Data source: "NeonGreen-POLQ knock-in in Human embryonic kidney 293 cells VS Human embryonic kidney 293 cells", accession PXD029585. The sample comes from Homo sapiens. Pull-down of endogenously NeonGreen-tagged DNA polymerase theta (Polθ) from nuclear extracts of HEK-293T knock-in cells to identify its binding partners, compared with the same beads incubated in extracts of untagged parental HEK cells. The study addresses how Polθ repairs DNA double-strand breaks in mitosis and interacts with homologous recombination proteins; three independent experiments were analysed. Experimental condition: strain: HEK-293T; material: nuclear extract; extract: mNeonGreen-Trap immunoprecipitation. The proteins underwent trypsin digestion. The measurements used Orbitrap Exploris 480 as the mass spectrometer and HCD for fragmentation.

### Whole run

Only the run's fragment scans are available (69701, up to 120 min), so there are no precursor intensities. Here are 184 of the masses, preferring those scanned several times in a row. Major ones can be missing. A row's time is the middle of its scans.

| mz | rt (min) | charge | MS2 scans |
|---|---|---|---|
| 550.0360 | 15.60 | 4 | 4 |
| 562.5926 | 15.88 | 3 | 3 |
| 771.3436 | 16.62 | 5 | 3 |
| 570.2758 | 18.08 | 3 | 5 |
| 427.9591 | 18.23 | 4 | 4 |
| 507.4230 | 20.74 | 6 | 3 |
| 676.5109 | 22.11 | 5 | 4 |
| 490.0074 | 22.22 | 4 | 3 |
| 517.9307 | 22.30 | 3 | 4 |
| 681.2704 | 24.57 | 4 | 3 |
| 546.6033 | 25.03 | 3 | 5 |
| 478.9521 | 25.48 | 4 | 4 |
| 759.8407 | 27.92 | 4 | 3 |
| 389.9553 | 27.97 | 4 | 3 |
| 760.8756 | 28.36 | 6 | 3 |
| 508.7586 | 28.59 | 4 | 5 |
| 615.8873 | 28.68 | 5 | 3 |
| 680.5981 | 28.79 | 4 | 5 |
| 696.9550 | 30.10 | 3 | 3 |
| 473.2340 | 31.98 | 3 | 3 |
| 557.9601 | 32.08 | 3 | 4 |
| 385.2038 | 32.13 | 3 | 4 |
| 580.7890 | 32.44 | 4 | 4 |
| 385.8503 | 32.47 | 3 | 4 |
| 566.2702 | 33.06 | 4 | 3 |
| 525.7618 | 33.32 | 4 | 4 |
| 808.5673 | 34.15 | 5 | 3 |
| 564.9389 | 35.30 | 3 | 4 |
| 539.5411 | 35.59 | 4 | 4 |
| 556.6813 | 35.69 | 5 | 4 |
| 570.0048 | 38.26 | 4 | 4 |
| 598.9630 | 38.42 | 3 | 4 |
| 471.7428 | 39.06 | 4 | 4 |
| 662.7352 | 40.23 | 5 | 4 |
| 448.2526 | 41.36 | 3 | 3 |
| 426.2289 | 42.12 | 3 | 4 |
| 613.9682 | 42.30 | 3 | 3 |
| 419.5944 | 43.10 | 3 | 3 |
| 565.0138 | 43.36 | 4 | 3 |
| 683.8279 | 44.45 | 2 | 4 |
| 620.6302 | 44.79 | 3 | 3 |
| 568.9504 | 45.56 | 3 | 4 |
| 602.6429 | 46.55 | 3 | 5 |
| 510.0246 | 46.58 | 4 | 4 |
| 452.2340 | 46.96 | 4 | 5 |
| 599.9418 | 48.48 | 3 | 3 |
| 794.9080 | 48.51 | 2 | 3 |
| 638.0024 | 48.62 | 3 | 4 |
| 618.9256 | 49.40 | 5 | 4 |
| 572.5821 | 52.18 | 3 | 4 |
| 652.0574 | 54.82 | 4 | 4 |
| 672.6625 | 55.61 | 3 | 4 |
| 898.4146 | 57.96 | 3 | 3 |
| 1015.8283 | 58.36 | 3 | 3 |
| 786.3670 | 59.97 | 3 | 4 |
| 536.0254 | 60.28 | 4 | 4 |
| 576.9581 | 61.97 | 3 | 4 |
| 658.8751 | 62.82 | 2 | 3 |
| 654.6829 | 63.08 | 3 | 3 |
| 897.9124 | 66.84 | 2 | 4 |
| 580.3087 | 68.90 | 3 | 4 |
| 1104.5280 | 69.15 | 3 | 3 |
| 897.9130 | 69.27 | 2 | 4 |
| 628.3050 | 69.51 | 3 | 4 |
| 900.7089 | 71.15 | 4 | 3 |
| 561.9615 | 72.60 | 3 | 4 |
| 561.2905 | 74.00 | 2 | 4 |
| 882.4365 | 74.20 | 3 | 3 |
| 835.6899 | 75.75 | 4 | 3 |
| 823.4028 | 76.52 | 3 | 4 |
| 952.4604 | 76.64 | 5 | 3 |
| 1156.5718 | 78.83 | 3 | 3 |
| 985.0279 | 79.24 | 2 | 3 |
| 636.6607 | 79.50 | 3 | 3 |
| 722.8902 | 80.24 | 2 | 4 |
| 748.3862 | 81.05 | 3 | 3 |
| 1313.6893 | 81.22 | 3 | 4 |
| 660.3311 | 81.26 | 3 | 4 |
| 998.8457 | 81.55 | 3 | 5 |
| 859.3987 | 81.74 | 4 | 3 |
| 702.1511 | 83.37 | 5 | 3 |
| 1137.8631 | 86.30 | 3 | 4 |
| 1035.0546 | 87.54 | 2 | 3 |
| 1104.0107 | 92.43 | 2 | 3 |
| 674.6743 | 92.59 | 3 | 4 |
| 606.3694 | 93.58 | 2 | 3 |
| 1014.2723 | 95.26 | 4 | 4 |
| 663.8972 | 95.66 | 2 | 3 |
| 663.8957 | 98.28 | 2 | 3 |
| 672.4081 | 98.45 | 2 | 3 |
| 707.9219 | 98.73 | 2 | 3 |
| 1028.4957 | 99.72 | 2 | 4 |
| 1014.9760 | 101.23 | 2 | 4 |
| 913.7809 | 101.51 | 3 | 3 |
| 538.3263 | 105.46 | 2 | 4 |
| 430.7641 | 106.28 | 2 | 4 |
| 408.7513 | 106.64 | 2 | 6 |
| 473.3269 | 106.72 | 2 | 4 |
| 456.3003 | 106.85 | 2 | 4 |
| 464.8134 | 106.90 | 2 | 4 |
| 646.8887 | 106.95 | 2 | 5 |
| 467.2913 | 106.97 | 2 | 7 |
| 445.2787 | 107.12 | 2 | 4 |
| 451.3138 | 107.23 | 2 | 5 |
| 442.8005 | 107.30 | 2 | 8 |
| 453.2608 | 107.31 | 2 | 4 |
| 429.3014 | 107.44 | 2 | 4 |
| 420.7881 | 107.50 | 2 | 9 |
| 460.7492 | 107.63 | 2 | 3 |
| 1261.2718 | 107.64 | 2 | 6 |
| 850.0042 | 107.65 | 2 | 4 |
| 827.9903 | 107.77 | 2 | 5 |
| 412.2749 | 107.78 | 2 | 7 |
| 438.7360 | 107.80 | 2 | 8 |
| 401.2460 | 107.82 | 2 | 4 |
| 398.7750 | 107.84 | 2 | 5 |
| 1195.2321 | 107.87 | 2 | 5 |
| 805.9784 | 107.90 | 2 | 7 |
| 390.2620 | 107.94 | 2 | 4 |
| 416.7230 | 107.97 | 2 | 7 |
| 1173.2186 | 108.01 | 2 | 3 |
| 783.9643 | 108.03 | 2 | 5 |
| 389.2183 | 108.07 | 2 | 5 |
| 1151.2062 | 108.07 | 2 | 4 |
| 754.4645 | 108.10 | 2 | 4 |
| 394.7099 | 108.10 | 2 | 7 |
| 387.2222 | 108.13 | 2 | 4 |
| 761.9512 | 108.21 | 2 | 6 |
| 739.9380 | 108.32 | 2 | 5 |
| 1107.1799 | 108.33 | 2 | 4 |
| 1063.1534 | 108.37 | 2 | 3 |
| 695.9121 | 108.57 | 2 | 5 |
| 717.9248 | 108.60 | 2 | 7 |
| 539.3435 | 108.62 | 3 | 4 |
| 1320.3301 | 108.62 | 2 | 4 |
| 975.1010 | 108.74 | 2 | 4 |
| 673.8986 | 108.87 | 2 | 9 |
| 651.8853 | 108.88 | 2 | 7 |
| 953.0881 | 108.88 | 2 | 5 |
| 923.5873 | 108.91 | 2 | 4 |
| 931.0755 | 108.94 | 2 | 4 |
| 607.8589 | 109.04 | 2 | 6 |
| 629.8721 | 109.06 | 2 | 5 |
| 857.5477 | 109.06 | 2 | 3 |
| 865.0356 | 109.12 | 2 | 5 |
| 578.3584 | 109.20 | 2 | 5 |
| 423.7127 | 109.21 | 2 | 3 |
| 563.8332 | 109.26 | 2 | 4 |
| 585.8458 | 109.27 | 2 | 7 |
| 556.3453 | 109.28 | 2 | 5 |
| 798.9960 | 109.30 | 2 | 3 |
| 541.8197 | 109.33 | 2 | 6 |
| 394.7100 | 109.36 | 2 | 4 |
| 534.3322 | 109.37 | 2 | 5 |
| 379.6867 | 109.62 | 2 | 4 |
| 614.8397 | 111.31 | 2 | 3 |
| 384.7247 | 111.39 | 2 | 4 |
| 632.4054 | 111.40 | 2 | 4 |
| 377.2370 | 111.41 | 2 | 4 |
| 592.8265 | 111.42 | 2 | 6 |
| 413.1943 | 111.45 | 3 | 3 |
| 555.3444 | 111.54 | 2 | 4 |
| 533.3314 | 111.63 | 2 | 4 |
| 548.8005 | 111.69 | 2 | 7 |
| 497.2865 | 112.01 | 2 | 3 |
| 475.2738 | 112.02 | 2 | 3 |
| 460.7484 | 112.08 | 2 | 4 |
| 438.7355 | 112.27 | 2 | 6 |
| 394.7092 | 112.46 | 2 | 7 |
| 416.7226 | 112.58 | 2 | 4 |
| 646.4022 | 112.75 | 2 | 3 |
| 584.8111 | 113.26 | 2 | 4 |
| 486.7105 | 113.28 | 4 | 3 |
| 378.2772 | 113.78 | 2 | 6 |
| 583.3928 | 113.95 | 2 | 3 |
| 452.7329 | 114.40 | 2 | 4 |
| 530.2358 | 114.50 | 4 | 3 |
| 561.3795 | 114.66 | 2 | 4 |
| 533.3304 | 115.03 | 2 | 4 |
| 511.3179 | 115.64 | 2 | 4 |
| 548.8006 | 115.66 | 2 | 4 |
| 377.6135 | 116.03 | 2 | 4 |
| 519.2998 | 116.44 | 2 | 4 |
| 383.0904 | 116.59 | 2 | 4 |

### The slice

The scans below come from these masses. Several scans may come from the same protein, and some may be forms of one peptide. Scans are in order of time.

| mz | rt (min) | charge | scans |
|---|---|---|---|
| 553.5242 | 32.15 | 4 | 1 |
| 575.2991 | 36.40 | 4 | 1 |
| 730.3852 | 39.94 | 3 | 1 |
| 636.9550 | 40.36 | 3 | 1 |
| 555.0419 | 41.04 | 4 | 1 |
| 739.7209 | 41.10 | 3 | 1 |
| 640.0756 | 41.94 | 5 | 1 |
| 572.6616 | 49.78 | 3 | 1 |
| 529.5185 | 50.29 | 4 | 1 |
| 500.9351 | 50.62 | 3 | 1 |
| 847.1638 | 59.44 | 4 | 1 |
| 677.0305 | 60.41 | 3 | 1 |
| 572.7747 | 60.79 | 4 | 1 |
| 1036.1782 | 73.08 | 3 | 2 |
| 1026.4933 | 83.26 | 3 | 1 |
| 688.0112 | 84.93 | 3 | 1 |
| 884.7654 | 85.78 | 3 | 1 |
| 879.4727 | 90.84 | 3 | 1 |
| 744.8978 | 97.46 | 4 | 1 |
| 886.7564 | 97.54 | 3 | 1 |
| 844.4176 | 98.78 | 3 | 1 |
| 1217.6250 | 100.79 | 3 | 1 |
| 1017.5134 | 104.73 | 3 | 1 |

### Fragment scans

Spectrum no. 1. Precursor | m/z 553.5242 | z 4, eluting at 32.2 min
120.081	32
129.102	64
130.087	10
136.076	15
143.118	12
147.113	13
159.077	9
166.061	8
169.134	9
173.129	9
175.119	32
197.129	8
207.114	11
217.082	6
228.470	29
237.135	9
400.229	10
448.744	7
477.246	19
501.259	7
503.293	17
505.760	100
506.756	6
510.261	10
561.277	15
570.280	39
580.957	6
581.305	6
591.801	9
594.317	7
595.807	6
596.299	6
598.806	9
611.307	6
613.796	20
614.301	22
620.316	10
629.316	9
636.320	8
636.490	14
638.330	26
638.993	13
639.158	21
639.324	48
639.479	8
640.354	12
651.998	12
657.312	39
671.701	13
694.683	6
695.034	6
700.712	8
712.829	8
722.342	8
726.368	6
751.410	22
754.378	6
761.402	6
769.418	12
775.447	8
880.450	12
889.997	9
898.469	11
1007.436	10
Peak annotations: 175.119 = y1; 217.082 = internal ES; 400.229 = y4; 477.246 = y10++; 505.760 = y11++; 510.261 = b4-H2O; 561.277 = y12-H2O++; 570.280 = y12++; 581.305 = b5-H2O; 613.796 = y13++; 614.301 = y13++ isotope; 638.330 = b6-H2O; 657.312 = y14++; 694.683 = y21+++; 712.829 = y15-H2O++; 751.410 = b7-H2O; 769.418 = b7; 880.450 = b8-H2O; 898.469 = b8
What it could be:
* EEIRAGLESSEGGGGPERPGAR: 90%
Source protein: Stearoyl-CoA desaturase 5 (SCD5, Q86SK9)

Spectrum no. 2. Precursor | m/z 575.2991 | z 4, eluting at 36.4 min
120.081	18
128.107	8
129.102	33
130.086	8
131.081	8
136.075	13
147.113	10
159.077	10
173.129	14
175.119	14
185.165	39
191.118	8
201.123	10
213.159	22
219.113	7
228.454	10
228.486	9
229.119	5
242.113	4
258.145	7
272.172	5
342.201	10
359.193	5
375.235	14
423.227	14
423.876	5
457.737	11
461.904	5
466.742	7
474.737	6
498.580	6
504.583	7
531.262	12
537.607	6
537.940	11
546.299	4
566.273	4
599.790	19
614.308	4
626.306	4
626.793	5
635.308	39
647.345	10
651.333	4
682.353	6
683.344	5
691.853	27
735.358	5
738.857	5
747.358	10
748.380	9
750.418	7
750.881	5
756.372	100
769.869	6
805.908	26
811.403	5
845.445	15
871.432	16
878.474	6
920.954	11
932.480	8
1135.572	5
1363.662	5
Peak annotations: 120.081 = imm F; 129.102 = y1-H2O; 130.086 = y1-NH3; 147.113 = y1; 173.129 = a2; 201.123 = b2; 359.193 = b4; 614.308 = y17+++; 647.345 = y18+++; 682.353 = y12++; 750.418 = y7; 750.881 = y13++; 871.432 = y16++; 878.474 = y8; 920.954 = y17++; 1135.572 = y10; 1363.662 = y12
What it could be:
* VTSAVVGPSHEVQEQSSGPFKK: 90%
Source protein: Glutamine and serine-rich protein 1 (QSER1, Q2KHR3)

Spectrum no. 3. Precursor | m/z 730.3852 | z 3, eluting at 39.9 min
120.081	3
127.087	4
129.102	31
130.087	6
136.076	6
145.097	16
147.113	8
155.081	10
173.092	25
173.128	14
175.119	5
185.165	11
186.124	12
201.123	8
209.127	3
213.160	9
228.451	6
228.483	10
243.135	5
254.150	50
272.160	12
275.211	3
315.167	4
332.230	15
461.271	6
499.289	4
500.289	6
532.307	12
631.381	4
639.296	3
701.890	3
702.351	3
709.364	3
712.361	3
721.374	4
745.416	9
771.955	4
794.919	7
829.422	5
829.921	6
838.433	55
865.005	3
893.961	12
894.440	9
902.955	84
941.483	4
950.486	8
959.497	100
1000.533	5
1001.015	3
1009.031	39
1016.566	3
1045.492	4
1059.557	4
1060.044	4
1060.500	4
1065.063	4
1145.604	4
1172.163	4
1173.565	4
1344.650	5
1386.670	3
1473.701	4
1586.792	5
Peak annotations: 129.102 = y1-H2O; 130.087 = y1-NH3; 145.097 = a2; 147.113 = y1; 155.081 = b2-H2O; 173.092 = b2; 173.128 = internal TV-CO; 185.165 = internal VL-CO; 186.124 = internal GK; 201.123 = internal TV; 213.160 = internal VL; 243.135 = internal LE; 254.150 = b3-H2O; 272.160 = b3; 275.211 = y2; 315.167 = internal EGK; 332.230 = y3; 461.271 = y4; 532.307 = y5; 631.381 = y6; 701.890 = y13++; 712.361 = b7-H2O; 745.416 = y7; 794.919 = y15++; 829.422 = b16++; 829.921 = y16-NH3++; 838.433 = y16++; 893.961 = y17-H2O++; 894.440 = y17-NH3++; 902.955 = y17++; 950.486 = y18-H2O++; 959.497 = y18++; 1009.031 = y19++; 1016.566 = y10; 1059.557 = y20++; 1145.604 = y11; 1173.565 = b11
What it could be:
* ATVLESEGTRESAINVAEGKK: 99%
Source protein: Stomatin-like protein 2, mitochondrial (STOML2, Q9UJZ1)

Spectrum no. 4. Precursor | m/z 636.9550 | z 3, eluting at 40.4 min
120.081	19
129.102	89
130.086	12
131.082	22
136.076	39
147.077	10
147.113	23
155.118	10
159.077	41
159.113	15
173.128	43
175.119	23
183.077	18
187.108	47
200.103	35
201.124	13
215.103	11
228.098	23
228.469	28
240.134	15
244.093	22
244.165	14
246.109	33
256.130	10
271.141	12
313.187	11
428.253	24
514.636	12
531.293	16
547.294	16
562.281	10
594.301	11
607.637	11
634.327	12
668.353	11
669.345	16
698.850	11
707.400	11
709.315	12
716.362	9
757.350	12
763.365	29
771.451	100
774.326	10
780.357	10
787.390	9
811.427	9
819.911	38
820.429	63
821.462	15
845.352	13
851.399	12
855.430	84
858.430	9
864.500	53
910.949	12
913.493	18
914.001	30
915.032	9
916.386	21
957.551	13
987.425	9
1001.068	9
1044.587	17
Peak annotations: 129.102 = y1-H2O; 130.086 = y1-NH3; 131.082 = y3++; 147.113 = y1; 187.108 = y2-NH3; 240.134 = b2-H2O; 562.281 = y6; 709.315 = y7; 716.362 = y8-CH4SO; 774.326 = b6; 780.357 = y8; 787.390 = y9-CH4SO; 845.352 = b7; 851.399 = y9; 858.430 = y10-CH4SO; 916.386 = b8; 987.425 = b9
What it could be:
* KEEEEEAAAAAAM[Oxidation]ATEGGK: 99%
Source protein: Transcription factor Sp4 (SP4, Q02446)

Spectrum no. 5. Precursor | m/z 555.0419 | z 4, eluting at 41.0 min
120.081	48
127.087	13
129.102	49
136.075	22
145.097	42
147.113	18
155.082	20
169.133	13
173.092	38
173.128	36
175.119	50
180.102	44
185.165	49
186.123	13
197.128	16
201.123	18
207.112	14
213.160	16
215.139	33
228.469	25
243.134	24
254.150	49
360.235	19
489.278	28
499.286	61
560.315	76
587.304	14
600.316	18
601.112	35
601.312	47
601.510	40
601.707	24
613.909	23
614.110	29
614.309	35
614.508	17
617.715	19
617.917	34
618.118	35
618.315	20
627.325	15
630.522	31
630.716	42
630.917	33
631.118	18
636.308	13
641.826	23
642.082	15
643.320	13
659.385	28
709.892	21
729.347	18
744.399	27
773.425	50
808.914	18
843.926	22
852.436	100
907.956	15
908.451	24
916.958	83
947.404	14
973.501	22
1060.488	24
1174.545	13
Against scan 3, this peptide measures about 28.00 Da heavier. Shared peaks include scan 3's b2 and y1. Moved by the same mass, divided by the ion's charge: scan 3's y4 to 489.278, y5 to 560.315, y6 to 659.385, y7 to 773.425, y15++ to 808.914.
Peak annotations: 129.102 = y1-H2O; 145.097 = a2; 147.113 = y1; 155.082 = b2-H2O; 173.092 = b2; 254.150 = b3-H2O; 489.278 = y4; 560.315 = y5; 587.304 = y11++; 601.312 = b6; 659.385 = y6; 744.399 = y14++; 773.425 = y7; 808.914 = y15++; 843.926 = y16-NH3++; 852.436 = y16++; 907.956 = y17-H2O++; 908.451 = y17-NH3++; 916.958 = y17++; 973.501 = y18++
What it could be:
* ATVLESEGTRESAINVAEGK[Formyl]K: 85%
Source protein: Stomatin-like protein 2, mitochondrial (STOML2, Q9UJZ1)

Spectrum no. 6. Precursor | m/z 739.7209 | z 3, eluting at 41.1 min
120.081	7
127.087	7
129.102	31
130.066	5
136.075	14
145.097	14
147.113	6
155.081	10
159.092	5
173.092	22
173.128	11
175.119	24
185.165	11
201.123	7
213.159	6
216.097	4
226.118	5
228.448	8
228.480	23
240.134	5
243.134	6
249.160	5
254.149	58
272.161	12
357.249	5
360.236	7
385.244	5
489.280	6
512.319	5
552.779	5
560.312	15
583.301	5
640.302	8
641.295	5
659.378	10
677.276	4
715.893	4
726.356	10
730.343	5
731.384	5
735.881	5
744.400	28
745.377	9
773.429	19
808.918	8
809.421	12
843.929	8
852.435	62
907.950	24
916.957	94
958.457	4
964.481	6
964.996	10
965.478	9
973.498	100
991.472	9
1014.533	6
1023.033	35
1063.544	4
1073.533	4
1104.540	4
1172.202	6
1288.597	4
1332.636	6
The same neutral mass as scan 5, at another charge and at about the same time. Shared peaks include scan 5's y5, y6, y7, y14++, y15++, y16++, y17++ and y18++.
Peak annotations: 129.102 = y1-H2O; 145.097 = a2; 147.113 = y1; 155.081 = b2-H2O; 173.092 = b2; 173.128 = internal TV-CO; 185.165 = internal VL-CO; 201.123 = internal TV; 213.159 = internal VL; 243.134 = internal LE; 254.149 = b3-H2O; 272.161 = b3; 357.249 = a4; 385.244 = b4; 560.312 = y5; 583.301 = b6-H2O; 659.378 = y6; 715.893 = y13++; 735.881 = y14-NH3++; 744.400 = y14++; 773.429 = y7; 808.918 = y15++; 809.421 = y15++ isotope; 843.929 = y16-NH3++; 852.435 = y16++; 907.950 = y17-H2O++; 916.957 = y17++; 964.481 = y18-H2O++; 964.996 = y18-NH3++; 973.498 = y18++; 1014.533 = y19-NH3++; 1023.033 = y19++; 1073.533 = y20++
What it could be:
* ATVLESEGTRESAINVAEGK[Formyl]K: 65%
Source protein: Stomatin-like protein 2, mitochondrial (STOML2, Q9UJZ1), if the peptide is right

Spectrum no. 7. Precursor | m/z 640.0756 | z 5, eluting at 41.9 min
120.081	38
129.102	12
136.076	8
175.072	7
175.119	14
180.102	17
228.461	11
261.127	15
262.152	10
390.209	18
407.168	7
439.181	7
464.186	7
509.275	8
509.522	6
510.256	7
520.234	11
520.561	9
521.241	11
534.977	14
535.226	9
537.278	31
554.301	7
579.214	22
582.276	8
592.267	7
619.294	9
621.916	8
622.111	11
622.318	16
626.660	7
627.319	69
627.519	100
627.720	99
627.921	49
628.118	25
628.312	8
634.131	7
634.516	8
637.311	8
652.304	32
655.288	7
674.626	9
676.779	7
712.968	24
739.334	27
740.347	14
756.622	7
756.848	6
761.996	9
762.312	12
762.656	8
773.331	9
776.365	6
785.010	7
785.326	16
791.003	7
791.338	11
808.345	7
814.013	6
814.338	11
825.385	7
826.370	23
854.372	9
Peak annotations: 120.081 = imm F; 136.076 = imm Y; 175.119 = y1; 262.152 = y2; 390.209 = y3; 407.168 = b4; 464.186 = b5; 537.278 = y4; 579.214 = b6; 652.304 = y5; 674.626 = b20+++; 676.779 = b14++; 712.968 = b21+++; 739.334 = y6; 761.996 = b22+++; 791.003 = b23+++; 791.338 = b23+++ isotope; 826.370 = y7; 854.372 = y15++
What it could be:
* DGPHGDYRGGEGPGHDFRGGDFSSSDFQSR: 99%
Source protein: RNA-binding protein 6 (RBM6, P78332)

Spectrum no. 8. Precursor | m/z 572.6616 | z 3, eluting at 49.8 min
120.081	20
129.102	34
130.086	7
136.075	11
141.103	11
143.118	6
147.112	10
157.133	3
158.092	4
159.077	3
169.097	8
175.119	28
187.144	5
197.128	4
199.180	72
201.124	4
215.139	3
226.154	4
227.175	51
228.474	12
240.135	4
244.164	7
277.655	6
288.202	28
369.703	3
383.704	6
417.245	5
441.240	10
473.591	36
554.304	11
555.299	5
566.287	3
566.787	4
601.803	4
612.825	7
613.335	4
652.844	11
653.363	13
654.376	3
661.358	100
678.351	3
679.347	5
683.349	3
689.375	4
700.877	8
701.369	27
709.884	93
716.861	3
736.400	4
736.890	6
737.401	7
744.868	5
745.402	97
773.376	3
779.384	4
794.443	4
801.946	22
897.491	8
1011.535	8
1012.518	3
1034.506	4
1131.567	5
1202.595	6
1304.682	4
Peak annotations: 120.081 = imm F; 141.103 = internal AP-CO; 158.092 = y1-NH3; 169.097 = internal AP; 175.119 = y1; 199.180 = a2; 227.175 = b2; 277.655 = y4++; 288.202 = y2; 417.245 = y3; 473.591 = y12+++; 554.304 = y4; 652.844 = y11-NH3++; 661.358 = y11++; 700.877 = y12-H2O++; 701.369 = y12-NH3++; 709.884 = y12++; 736.400 = y13-H2O++; 736.890 = y13-NH3++; 745.402 = y13++; 801.946 = y14++; 897.491 = y7; 1011.535 = y8; 1304.682 = y11-NH3
What it could be:
* LLAPPGRNPFVHELR: 99%
Source protein: Lysophosphatidylcholine acyltransferase 1 (LPCAT1, Q8NF37)

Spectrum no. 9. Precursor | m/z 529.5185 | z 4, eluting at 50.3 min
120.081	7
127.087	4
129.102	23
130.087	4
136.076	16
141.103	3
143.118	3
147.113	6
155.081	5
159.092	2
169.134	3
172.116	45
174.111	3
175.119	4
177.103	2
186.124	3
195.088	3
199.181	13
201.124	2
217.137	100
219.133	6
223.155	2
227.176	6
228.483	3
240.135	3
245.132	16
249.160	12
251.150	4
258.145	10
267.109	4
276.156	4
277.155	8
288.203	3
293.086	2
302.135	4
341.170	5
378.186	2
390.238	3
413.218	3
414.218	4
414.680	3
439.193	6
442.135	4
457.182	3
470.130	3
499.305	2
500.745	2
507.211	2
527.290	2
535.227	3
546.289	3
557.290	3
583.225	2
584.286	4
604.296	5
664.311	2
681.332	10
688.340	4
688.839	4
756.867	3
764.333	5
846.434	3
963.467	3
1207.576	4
Peak annotations: 120.081 = imm F; 127.087 = a2; 155.081 = b2; 175.119 = y1; 288.203 = y2; 546.289 = y4; 604.296 = y10++; 846.434 = y15++; 963.467 = y8; 1207.576 = y10
What it could be:
* PGPATDAGKIPFCDAKEEIR: 90%
Source protein: Stearoyl-CoA desaturase 5 (SCD5, Q86SK9)

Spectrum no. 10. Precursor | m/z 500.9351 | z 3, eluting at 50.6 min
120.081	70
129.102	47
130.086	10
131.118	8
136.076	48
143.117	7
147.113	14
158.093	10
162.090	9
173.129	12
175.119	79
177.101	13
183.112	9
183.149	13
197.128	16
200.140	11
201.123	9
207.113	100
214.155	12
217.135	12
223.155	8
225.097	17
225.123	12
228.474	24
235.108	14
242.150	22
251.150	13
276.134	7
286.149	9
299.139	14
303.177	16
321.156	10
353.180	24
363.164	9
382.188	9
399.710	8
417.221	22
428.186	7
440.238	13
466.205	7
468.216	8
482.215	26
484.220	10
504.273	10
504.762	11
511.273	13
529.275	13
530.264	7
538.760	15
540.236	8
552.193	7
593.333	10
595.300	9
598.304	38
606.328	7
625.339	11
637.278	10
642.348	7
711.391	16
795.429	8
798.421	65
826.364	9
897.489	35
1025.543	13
Peak annotations: 120.081 = imm F; 158.093 = y1-NH3; 173.129 = internal SL-CO; 175.119 = y1; 183.112 = internal SL-H2O; 201.123 = internal SL; 207.113 = a2; 214.155 = internal QL-CO; 235.108 = b2; 242.150 = internal QL; 276.134 = internal FQ; 286.149 = y2-NH3; 303.177 = y2; 363.164 = b3; 399.710 = y7++; 440.238 = y3; 504.273 = y9-H2O++; 504.762 = y9-NH3++; 511.273 = y4; 598.304 = y5; 625.339 = y11-NH3++; 711.391 = y6; 798.421 = y7; 897.489 = y8; 1025.543 = y9
What it could be:
* SFQLQVSLSAHQR: 99%
Source protein: Zinc finger protein 746 (ZNF746, Q6NUN9)

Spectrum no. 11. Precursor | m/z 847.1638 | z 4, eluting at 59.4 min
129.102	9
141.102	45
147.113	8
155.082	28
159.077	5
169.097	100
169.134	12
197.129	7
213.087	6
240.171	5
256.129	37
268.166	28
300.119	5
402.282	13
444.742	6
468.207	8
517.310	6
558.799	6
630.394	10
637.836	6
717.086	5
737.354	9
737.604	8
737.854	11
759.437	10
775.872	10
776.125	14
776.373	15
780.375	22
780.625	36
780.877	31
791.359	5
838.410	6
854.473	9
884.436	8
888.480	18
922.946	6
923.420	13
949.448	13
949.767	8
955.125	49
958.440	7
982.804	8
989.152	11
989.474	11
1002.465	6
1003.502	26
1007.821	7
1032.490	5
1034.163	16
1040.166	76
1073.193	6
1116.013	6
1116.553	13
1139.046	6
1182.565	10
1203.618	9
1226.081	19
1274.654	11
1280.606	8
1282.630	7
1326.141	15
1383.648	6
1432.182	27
Peak annotations: 129.102 = y1-H2O; 141.102 = a2; 147.113 = y1; 155.082 = internal PG; 159.077 = internal GT; 169.097 = b2; 169.134 = internal PV-CO; 197.129 = internal PV; 213.087 = internal PD; 240.171 = a3; 256.129 = internal PGT; 268.166 = b3; 300.119 = internal PDS; 402.282 = y3; 444.742 = y7++; 468.207 = internal PGTPD; 517.310 = y4; 558.799 = y9++; 630.394 = y5; 637.836 = y11++; 737.354 = y13-NH3++; 737.854 = y13-NH3++ isotope; 759.437 = y6; 780.375 = y30++++; 780.625 = y30++++ isotope; 780.877 = y30++++ 2nd isotope; 838.410 = y15++; 884.436 = y25+++; 888.480 = y7; 955.125 = y27+++; 1003.502 = y8; 1007.821 = y29+++; 1040.166 = y30+++; 1073.193 = y31+++; 1139.046 = y21++; 1182.565 = y22++; 1203.618 = y10; 1226.081 = y23++; 1274.654 = y11; 1282.630 = y24++; 1326.141 = y25++; 1383.648 = y26++; 1432.182 = y27++
What it could be:
* APVPGTPDSLSSGSSRDVQGTDASLDEELDRVK: 99%
Source protein: Stomatin-like protein 2, mitochondrial (STOML2, Q9UJZ1)

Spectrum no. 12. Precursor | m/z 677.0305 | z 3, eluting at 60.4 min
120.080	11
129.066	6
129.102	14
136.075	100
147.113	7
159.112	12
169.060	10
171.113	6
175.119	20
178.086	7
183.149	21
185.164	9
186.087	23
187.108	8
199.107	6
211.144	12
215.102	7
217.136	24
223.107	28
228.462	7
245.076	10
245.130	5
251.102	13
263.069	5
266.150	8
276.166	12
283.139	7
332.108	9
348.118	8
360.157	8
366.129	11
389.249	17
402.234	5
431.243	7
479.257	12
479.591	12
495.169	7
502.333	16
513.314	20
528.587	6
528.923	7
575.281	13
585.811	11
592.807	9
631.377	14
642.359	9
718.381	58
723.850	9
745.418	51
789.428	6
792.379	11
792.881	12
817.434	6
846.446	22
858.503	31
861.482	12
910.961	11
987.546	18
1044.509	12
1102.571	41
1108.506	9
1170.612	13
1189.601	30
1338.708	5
Peak annotations: 120.080 = imm F; 129.102 = y1-H2O; 147.113 = y1; 169.060 = b2-NH3; 186.087 = b2; 283.139 = b3; 402.234 = y4; 431.243 = y8++; 585.811 = y11++; 718.381 = y14++; 817.434 = y16++; 861.482 = y8; 1170.612 = y11; 1338.708 = y13
What it could be:
* GQPLPTPPAPPDPFKSPASK: 90%
Source protein: Zinc finger protein 746 (ZNF746, Q6NUN9)

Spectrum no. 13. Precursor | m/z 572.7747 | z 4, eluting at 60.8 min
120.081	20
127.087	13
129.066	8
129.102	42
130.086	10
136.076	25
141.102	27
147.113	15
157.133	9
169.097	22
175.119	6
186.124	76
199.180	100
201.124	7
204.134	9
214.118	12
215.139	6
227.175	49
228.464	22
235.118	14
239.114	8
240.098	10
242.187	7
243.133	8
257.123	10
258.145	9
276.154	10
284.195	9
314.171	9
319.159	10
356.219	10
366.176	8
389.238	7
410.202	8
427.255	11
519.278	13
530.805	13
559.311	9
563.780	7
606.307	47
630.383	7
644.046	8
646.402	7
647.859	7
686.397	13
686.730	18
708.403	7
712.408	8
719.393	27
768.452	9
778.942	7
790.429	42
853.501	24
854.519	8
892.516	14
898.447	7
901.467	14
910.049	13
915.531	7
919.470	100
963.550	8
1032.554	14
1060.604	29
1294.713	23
Peak annotations: 120.081 = imm F; 136.076 = imm Y; 175.119 = y1; 559.311 = y5; 563.780 = y10++; 898.447 = y8
What it could be:
* TGPMGHTYGFIDLDSHAEALR: 60%
Source protein: RNA-binding protein 6 (RBM6, P78332), if the peptide is right
Probable co-eluting peptide: LLEAISSLDGK [z=2] - 147.113 = y1; 204.134 = y2; 227.175 = b2; 319.159 = y3; 356.219 = b3; 427.255 = b4; 519.278 = y5; 606.307 = y6; 719.393 = y7; 790.429 = y8; 919.470 = y9; 1032.554 = y10

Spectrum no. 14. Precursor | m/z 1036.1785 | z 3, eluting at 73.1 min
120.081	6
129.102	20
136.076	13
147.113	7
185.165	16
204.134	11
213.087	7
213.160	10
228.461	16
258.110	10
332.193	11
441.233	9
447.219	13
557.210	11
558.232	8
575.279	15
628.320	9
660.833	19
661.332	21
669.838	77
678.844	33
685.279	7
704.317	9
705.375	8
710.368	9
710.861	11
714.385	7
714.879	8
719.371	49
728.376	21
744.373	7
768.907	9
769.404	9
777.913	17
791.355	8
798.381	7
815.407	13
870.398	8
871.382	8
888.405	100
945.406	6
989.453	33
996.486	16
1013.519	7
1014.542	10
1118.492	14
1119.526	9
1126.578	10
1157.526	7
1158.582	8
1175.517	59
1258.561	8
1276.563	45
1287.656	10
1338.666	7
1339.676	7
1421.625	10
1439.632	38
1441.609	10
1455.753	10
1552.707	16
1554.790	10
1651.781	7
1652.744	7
Peak annotations: 120.081 = imm F; 129.102 = y1-H2O; 136.076 = imm Y; 147.113 = y1; 185.165 = internal VL-CO; 204.134 = y2; 213.160 = internal VL; 258.110 = b2; 332.193 = y3; 441.233 = internal PTIE; 447.219 = y4; 575.279 = y5; 628.320 = b12++; 669.838 = b13-H2O++; 678.844 = b13++; 685.279 = internal PSEQDQ; 704.317 = y6; 719.371 = b14-H2O++; 728.376 = b14++; 744.373 = b7; 768.907 = b15-H2O++; 769.404 = b15-NH3++; 777.913 = b15++; 791.355 = y7; 798.381 = b8-NH3; 815.407 = b8; 870.398 = y8-H2O; 871.382 = y8-NH3; 888.405 = y8; 989.453 = y9; 996.486 = b10-NH3; 1013.519 = b10; 1118.492 = y10; 1126.578 = b11; 1158.582 = b22++; 1175.517 = y11; 1258.561 = y12-H2O; 1276.563 = y12; 1338.666 = b13-H2O; 1339.676 = b13-H2O isotope; 1421.625 = y13-H2O; 1439.632 = y13; 1455.753 = b14; 1552.707 = y14; 1651.781 = y15
What it could be:
* QEGGPFKAPTIETVVLYTGETPSEQDQGK: 99%
Source protein: Large ribosomal subunit protein bL32m (MRPL32, Q9BYC8)

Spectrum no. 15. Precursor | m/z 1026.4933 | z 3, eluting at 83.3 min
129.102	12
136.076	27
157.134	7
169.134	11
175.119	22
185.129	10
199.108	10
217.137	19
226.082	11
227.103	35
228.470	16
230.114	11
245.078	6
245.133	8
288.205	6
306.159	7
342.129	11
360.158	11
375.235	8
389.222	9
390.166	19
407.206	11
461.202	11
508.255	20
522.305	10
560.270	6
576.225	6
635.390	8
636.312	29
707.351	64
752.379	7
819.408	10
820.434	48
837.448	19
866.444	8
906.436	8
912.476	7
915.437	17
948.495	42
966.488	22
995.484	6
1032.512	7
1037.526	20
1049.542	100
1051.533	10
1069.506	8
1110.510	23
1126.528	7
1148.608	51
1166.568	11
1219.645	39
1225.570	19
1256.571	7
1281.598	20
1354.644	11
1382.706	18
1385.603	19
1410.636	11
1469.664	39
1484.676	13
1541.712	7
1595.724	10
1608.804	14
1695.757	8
Peak annotations: 136.076 = imm Y; 175.119 = y1; 199.108 = internal PE-CO; 217.137 = a2; 227.103 = internal PE; 230.114 = internal TQ; 245.078 = internal ED; 245.133 = b2; 306.159 = y2; 342.129 = internal EDP; 360.158 = b3; 390.166 = internal PEY; 407.206 = y3; 461.202 = internal PEYA; 508.255 = y4; 560.270 = internal PEYAV; 636.312 = y5; 707.351 = y6; 819.408 = b7; 820.434 = y7; 906.436 = b8; 948.495 = y8; 1032.512 = y9-NH3; 1049.542 = y9; 1069.506 = b9; 1126.528 = b10; 1148.608 = y10; 1219.645 = y11; 1354.644 = b12; 1382.706 = y12; 1469.664 = b13; 1608.804 = y14; 1695.757 = b15
What it could be:
* IMDPYKASYGVEDPEYAVTQLAQTTMR: 99%
Source protein: Stomatin-like protein 2, mitochondrial (STOML2, Q9UJZ1)
Probable co-eluting peptide: ALVLDCHYPEDEVGQEDEAESDIFSIR [z=3] - 185.129 = b2; 288.205 = y2; 375.235 = y3; 522.305 = y4; 635.390 = y5; 752.379 = b7; 837.448 = y7; 915.437 = b8; 966.488 = y8; 1037.526 = y9; 1166.568 = y10; 1281.598 = y11; 1385.603 = b12; 1410.636 = y12; 1484.676 = b13; 1595.724 = y14

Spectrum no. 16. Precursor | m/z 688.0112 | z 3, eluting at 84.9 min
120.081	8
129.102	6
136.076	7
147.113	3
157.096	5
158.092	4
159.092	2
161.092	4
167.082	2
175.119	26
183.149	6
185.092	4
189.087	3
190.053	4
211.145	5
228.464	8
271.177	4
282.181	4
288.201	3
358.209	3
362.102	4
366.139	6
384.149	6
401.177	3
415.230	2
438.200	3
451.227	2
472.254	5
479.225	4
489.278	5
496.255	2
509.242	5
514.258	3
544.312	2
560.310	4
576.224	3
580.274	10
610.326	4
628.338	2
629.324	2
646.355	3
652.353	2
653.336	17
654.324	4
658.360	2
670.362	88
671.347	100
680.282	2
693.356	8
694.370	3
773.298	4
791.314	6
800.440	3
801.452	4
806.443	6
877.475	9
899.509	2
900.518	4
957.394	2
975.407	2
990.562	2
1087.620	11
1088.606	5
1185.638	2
Peak annotations: 129.102 = y1-H2O; 147.113 = y1; 161.092 = a2; 189.087 = b2; 438.200 = y4; 509.242 = y5; 544.312 = y11++; 576.224 = b6; 580.274 = y6; 654.324 = y20+++; 693.356 = y7; 773.298 = b8-H2O; 791.314 = b8; 806.443 = y8; 877.475 = y9; 957.394 = b10-H2O; 975.407 = b10; 990.562 = y10; 1087.620 = y11
What it could be:
* TSGSQDSQPSPLALLAATCSK: 99%
Source protein: Transcription factor Sp4 (SP4, Q02446)

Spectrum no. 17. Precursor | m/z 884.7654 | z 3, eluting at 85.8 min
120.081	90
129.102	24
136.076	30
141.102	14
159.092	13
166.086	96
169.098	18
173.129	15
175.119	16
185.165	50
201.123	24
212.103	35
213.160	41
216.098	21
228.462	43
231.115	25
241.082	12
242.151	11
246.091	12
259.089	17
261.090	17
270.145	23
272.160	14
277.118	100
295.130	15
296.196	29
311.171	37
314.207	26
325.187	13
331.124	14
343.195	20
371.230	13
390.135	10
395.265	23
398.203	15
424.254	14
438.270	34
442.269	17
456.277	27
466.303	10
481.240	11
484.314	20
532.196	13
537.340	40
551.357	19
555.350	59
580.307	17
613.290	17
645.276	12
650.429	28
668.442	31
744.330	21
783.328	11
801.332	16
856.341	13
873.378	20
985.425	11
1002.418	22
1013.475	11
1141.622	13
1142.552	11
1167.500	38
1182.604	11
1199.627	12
Peak annotations: 120.081 = imm F; 141.102 = internal PA-CO; 166.086 = y1; 169.098 = internal PA; 173.129 = internal VT-CO; 185.165 = a2; 201.123 = internal VT; 212.103 = internal NP; 213.160 = b2; 216.098 = internal SQ; 242.151 = internal VAA; 270.145 = internal PAT; 272.160 = internal TVA; 277.118 = y2-H2O; 295.130 = y2; 296.196 = b3-H2O; 311.171 = internal PNV; 314.207 = b3; 331.124 = internal SQD; 343.195 = internal TVAA; 371.230 = internal VTVA; 395.265 = b4-H2O; 398.203 = internal PNVS; 466.303 = b5-H2O; 481.240 = internal PATPN; 484.314 = b5; 537.340 = b6-H2O; 555.350 = b6; 580.307 = internal PATPNV; 613.290 = internal PNVSTN; 650.429 = b7-H2O; 1182.604 = b12-NH3; 1199.627 = b12
What it could be:
* IVTVAAISQDSNPATPNVSTNM[Oxidation]EEF isolated at M+1: 45%
* IVTVAAISQDSNP[Oxidation]ATPNVSTNMEEF isolated at M+1: 40%
Localization is not certain.
Source protein: Transcription factor Sp4 (SP4, Q02446)

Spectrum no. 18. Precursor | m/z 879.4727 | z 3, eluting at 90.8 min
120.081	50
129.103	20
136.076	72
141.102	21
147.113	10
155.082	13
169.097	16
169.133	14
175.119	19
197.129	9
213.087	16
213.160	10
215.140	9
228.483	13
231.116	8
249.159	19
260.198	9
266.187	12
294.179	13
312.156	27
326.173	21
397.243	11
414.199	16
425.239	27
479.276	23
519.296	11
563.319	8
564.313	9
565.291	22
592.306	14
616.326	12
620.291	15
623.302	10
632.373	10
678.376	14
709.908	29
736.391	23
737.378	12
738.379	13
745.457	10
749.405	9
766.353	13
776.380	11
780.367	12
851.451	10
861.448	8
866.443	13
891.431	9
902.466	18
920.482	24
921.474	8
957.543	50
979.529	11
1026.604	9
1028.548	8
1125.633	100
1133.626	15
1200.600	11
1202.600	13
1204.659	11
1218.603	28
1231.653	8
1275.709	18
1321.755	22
Peak annotations: 129.103 = y1-H2O; 147.113 = y1; 260.198 = y2; 294.179 = internal PPV; 312.156 = internal PDV; 326.173 = b3; 397.243 = a4; 425.239 = b4; 479.276 = y8++; 519.296 = y4; 563.319 = y10++; 623.302 = internal PDVPVD; 632.373 = y5; 709.908 = y13++; 736.391 = b7; 745.457 = y6; 902.466 = b9-H2O; 920.482 = b9; 957.543 = y8; 1125.633 = y10; 1200.600 = b13-H2O; 1218.603 = b13; 1321.755 = y12
What it could be:
* IPDVPVDPSPGSGPPVPAPDLLMQIK: 99%
Source protein: Zinc finger protein 746 (ZNF746, Q6NUN9)

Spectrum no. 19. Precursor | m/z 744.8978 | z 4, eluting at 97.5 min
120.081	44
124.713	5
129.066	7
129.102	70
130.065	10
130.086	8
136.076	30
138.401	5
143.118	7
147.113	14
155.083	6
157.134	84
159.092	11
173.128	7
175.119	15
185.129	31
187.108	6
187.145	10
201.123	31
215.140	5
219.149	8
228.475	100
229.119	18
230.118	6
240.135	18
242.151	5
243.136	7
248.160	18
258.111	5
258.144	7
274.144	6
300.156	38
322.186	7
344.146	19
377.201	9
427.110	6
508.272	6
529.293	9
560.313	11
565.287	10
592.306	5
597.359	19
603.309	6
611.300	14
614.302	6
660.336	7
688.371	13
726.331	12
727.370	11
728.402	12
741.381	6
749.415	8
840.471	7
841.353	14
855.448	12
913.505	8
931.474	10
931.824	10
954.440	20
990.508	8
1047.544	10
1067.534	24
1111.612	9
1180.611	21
Peak annotations: 120.081 = imm F; 129.102 = y1-H2O; 130.086 = y1-NH3; 147.113 = y1; 157.134 = a2; 185.129 = b2; 248.160 = y2; 300.156 = b3; 344.146 = internal DID; 377.201 = y3; 611.300 = y5; 726.331 = y6; 841.353 = y7; 855.448 = y22+++; 931.474 = y24+++; 954.440 = y8; 990.508 = y17++; 1067.534 = y9; 1180.611 = y10
What it could be:
* ALDIDVEKLTQAELEKLLLDDSFETK: 99%
Source protein: Phosphatidylinositol 4-phosphate 3-kinase C2 domain-containing subunit alpha (PIK3C2A, O00443)

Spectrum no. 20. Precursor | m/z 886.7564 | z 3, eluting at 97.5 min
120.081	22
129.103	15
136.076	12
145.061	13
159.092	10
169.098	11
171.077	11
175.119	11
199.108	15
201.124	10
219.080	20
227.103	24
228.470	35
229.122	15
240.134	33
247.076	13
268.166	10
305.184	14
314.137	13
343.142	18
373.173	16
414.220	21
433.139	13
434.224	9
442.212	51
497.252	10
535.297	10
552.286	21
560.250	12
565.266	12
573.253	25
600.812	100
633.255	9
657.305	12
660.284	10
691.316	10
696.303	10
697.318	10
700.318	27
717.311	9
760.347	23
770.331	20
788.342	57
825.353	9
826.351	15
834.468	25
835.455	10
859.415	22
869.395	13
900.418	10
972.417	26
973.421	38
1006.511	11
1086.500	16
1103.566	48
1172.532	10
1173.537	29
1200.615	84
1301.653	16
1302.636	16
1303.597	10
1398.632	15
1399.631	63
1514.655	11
Peak annotations: 120.081 = imm F; 159.092 = imm W; 175.119 = y1; 219.080 = a2; 247.076 = b2; 268.166 = internal PAV; 433.139 = b4; 535.297 = y5; 552.286 = y10++; 600.812 = y11++; 633.255 = b6; 834.468 = y7; 900.418 = b9; 1006.511 = y9; 1103.566 = y10; 1200.615 = y11; 1301.653 = y12
What it could be:
* DMGELSPAVAQEETPPGDWLFGGVR: 90%
Source protein: Zinc finger protein 746 (ZNF746, Q6NUN9)
Probable co-eluting peptide: GSLDPESIFEMMETGK [z=2] - 145.061 = b2; 305.184 = y3; 373.173 = b4; 434.224 = y4; 565.266 = y5; 696.303 = y6; 825.353 = y7; 972.417 = y8; 1172.532 = y10; 1398.632 = y12

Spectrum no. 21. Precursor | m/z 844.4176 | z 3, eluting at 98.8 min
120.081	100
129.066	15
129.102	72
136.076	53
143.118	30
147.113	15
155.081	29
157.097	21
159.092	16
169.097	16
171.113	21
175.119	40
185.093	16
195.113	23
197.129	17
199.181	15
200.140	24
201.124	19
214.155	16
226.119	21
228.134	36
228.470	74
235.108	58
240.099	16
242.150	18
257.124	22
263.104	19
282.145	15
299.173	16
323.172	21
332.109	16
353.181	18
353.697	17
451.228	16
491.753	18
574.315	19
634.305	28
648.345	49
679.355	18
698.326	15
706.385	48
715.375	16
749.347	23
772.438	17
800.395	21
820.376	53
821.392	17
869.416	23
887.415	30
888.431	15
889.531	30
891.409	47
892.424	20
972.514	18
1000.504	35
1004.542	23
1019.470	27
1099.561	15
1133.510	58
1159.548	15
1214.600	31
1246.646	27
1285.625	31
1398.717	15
Peak annotations: 159.092 = imm W; 175.119 = y1; 299.173 = internal LNA; 491.753 = b9-H2O++; 634.305 = y5; 749.347 = y6; 800.395 = b7; 820.376 = y7; 869.416 = b8-H2O; 887.415 = b8; 891.409 = y8; 972.514 = a9; 1000.504 = b9; 1019.470 = y9; 1099.561 = b10; 1133.510 = y10; 1214.600 = b11; 1285.625 = b12; 1398.717 = b13
What it could be:
* ERESLNASIVDAINQAADCWGIR: 99%
Source protein: Stomatin-like protein 2, mitochondrial (STOML2, Q9UJZ1)

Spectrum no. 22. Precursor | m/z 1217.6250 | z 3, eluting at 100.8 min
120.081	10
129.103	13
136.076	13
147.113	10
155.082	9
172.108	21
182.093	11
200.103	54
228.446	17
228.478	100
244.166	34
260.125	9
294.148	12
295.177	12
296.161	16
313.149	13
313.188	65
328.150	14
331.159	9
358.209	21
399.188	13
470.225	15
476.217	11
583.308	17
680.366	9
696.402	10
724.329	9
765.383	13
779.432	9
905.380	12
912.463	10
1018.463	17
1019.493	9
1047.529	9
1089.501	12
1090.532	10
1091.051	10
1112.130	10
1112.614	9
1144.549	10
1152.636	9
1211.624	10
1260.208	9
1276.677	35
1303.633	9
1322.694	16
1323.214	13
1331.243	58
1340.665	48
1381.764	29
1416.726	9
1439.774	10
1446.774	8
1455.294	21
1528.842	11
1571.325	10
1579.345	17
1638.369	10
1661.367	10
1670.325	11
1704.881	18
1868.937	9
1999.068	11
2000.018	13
Peak annotations: 120.081 = imm F; 129.103 = y1-H2O; 136.076 = imm Y; 147.113 = y1; 172.108 = a2; 182.093 = b2-H2O; 200.103 = b2; 294.148 = y2; 295.177 = b3-H2O; 296.161 = b3-NH3; 313.188 = b3; 328.150 = internal PTE; 399.188 = internal PTEA; 470.225 = internal PTEAA; 583.308 = internal PTEAAI; 680.366 = y6; 765.383 = b8-NH3; 912.463 = y8; 1091.051 = b21-NH3++; 1144.549 = y10; 1211.624 = p-H2O+++; 1340.665 = y12
What it could be:
* QALPTEAAILTLAPHSSYFDAIPVTMTMSSIVM[Oxidation]K: 60%
Source protein: Lysophosphatidylcholine acyltransferase 1 (LPCAT1, Q8NF37), if the peptide is right

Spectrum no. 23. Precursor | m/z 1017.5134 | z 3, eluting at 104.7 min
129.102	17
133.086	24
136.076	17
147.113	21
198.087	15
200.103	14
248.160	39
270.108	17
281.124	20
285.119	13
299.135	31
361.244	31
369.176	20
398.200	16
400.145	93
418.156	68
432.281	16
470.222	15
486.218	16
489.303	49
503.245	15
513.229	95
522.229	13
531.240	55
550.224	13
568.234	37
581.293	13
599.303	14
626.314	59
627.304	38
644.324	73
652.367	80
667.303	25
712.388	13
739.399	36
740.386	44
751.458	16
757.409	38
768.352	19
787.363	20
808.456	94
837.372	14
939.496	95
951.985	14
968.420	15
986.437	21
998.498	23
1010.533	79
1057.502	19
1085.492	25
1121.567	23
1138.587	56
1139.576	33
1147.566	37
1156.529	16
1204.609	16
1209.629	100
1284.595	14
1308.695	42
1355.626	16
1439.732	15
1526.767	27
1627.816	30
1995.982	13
Peak annotations: 129.102 = y1-H2O; 136.076 = imm Y; 147.113 = y1; 200.103 = internal AQ; 248.160 = y2; 270.108 = internal PGD; 281.124 = internal PSN-H2O; 299.135 = internal PSN; 361.244 = y3; 369.176 = internal PGDV; 400.145 = b4-H2O; 418.156 = b4; 432.281 = y4; 470.222 = internal PGDVT; 489.303 = y5; 503.245 = a5; 513.229 = b5-H2O; 531.240 = b5; 568.234 = internal PSNPGD; 626.314 = b6-H2O; 627.304 = b6-NH3; 644.324 = b6; 652.367 = y6; 739.399 = b7-H2O; 740.386 = b7-NH3; 757.409 = b7; 808.456 = y8; 939.496 = y9; 998.498 = y20++; 1010.533 = y10; 1121.567 = y11-NH3; 1138.587 = y11; 1147.566 = y23++; 1308.695 = y13; 1439.732 = y14; 1526.767 = y15; 1627.816 = y16; 1995.982 = y20
What it could be:
* DSNTILLPSNPGDVTSMVAQAMGVYGALTK: 99%
Source protein: Stomatin-like protein 2, mitochondrial (STOML2, Q9UJZ1)

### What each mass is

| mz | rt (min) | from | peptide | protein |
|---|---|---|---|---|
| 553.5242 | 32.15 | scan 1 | EEIRAGLESSEGGGGPERPGAR | SCD5 |
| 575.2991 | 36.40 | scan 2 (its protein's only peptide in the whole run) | VTSAVVGPSHEVQEQSSGPFKK | QSER1 (rests on one peptide) |
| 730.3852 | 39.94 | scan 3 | ATVLESEGTRESAINVAEGKK | STOML2 |
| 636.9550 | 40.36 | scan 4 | KEEEEEAAAAAAM[Oxidation]ATEGGK | SP4 |
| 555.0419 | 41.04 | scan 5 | ATVLESEGTRESAINVAEGK[Formyl]K | STOML2 |
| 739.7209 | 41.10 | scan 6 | ATVLESEGTRESAINVAEGK[Formyl]K (uncertain) | STOML2, if the peptide is right |
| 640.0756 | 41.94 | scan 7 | DGPHGDYRGGEGPGHDFRGGDFSSSDFQSR | RBM6 |
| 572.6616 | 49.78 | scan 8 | LLAPPGRNPFVHELR | LPCAT1 |
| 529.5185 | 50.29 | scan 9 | PGPATDAGKIPFCDAKEEIR | SCD5 |
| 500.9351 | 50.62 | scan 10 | SFQLQVSLSAHQR | ZNF746 |
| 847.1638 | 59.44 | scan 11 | APVPGTPDSLSSGSSRDVQGTDASLDEELDRVK | STOML2 |
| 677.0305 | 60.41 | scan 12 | GQPLPTPPAPPDPFKSPASK | ZNF746 |
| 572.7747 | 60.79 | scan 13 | TGPMGHTYGFIDLDSHAEALR (uncertain) | RBM6, if the peptide is right |
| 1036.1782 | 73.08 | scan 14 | QEGGPFKAPTIETVVLYTGETPSEQDQGK | MRPL32 |
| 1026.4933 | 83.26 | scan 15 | IMDPYKASYGVEDPEYAVTQLAQTTMR | STOML2 |
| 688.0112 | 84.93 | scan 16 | TSGSQDSQPSPLALLAATCSK | SP4 |
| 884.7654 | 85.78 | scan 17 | IVTVAAISQDSNPATPNVSTNM[Oxidation]EEF isolated at M+1 (site uncertain) | SP4 |
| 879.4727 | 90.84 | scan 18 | IPDVPVDPSPGSGPPVPAPDLLMQIK | ZNF746 |
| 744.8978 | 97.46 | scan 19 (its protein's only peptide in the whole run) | ALDIDVEKLTQAELEKLLLDDSFETK | PIK3C2A (rests on one peptide) |
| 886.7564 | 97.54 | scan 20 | DMGELSPAVAQEETPPGDWLFGGVR | ZNF746 |
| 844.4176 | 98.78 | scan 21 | ERESLNASIVDAINQAADCWGIR | STOML2 |
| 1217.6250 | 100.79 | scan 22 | QALPTEAAILTLAPHSSYFDAIPVTMTMSSIVM[Oxidation]K (uncertain) | LPCAT1, if the peptide is right |
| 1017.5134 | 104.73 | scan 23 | DSNTILLPSNPGDVTSMVAQAMGVYGALTK | STOML2 |

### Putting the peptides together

- Scans 1 and 9: 2 peptides of Stearoyl-CoA desaturase 5 (SCD5, Q86SK9). These scans cover residues 2-39 of its 330 residues.
- Scans 3, 5, 11, 15, 21 and 23: 5 peptides of Stomatin-like protein 2, mitochondrial (STOML2, Q9UJZ1). These scans cover residues 109-135, 149-171, 202-222 and 292-354 of its 356 residues. Scan 6 may belong here too.
- Scans 4, 16 and 17: 3 peptides of Transcription factor Sp4 (SP4, Q02446). These scans cover residues 6-24, 37-57 and 760-784 of its 784 residues.
- Scans 10, 12, 18 and 20: 4 peptides of Zinc finger protein 746 (ZNF746, Q6NUN9). These scans cover residues 164-189, 354-378, 461-473 and 598-617 of its 644 residues.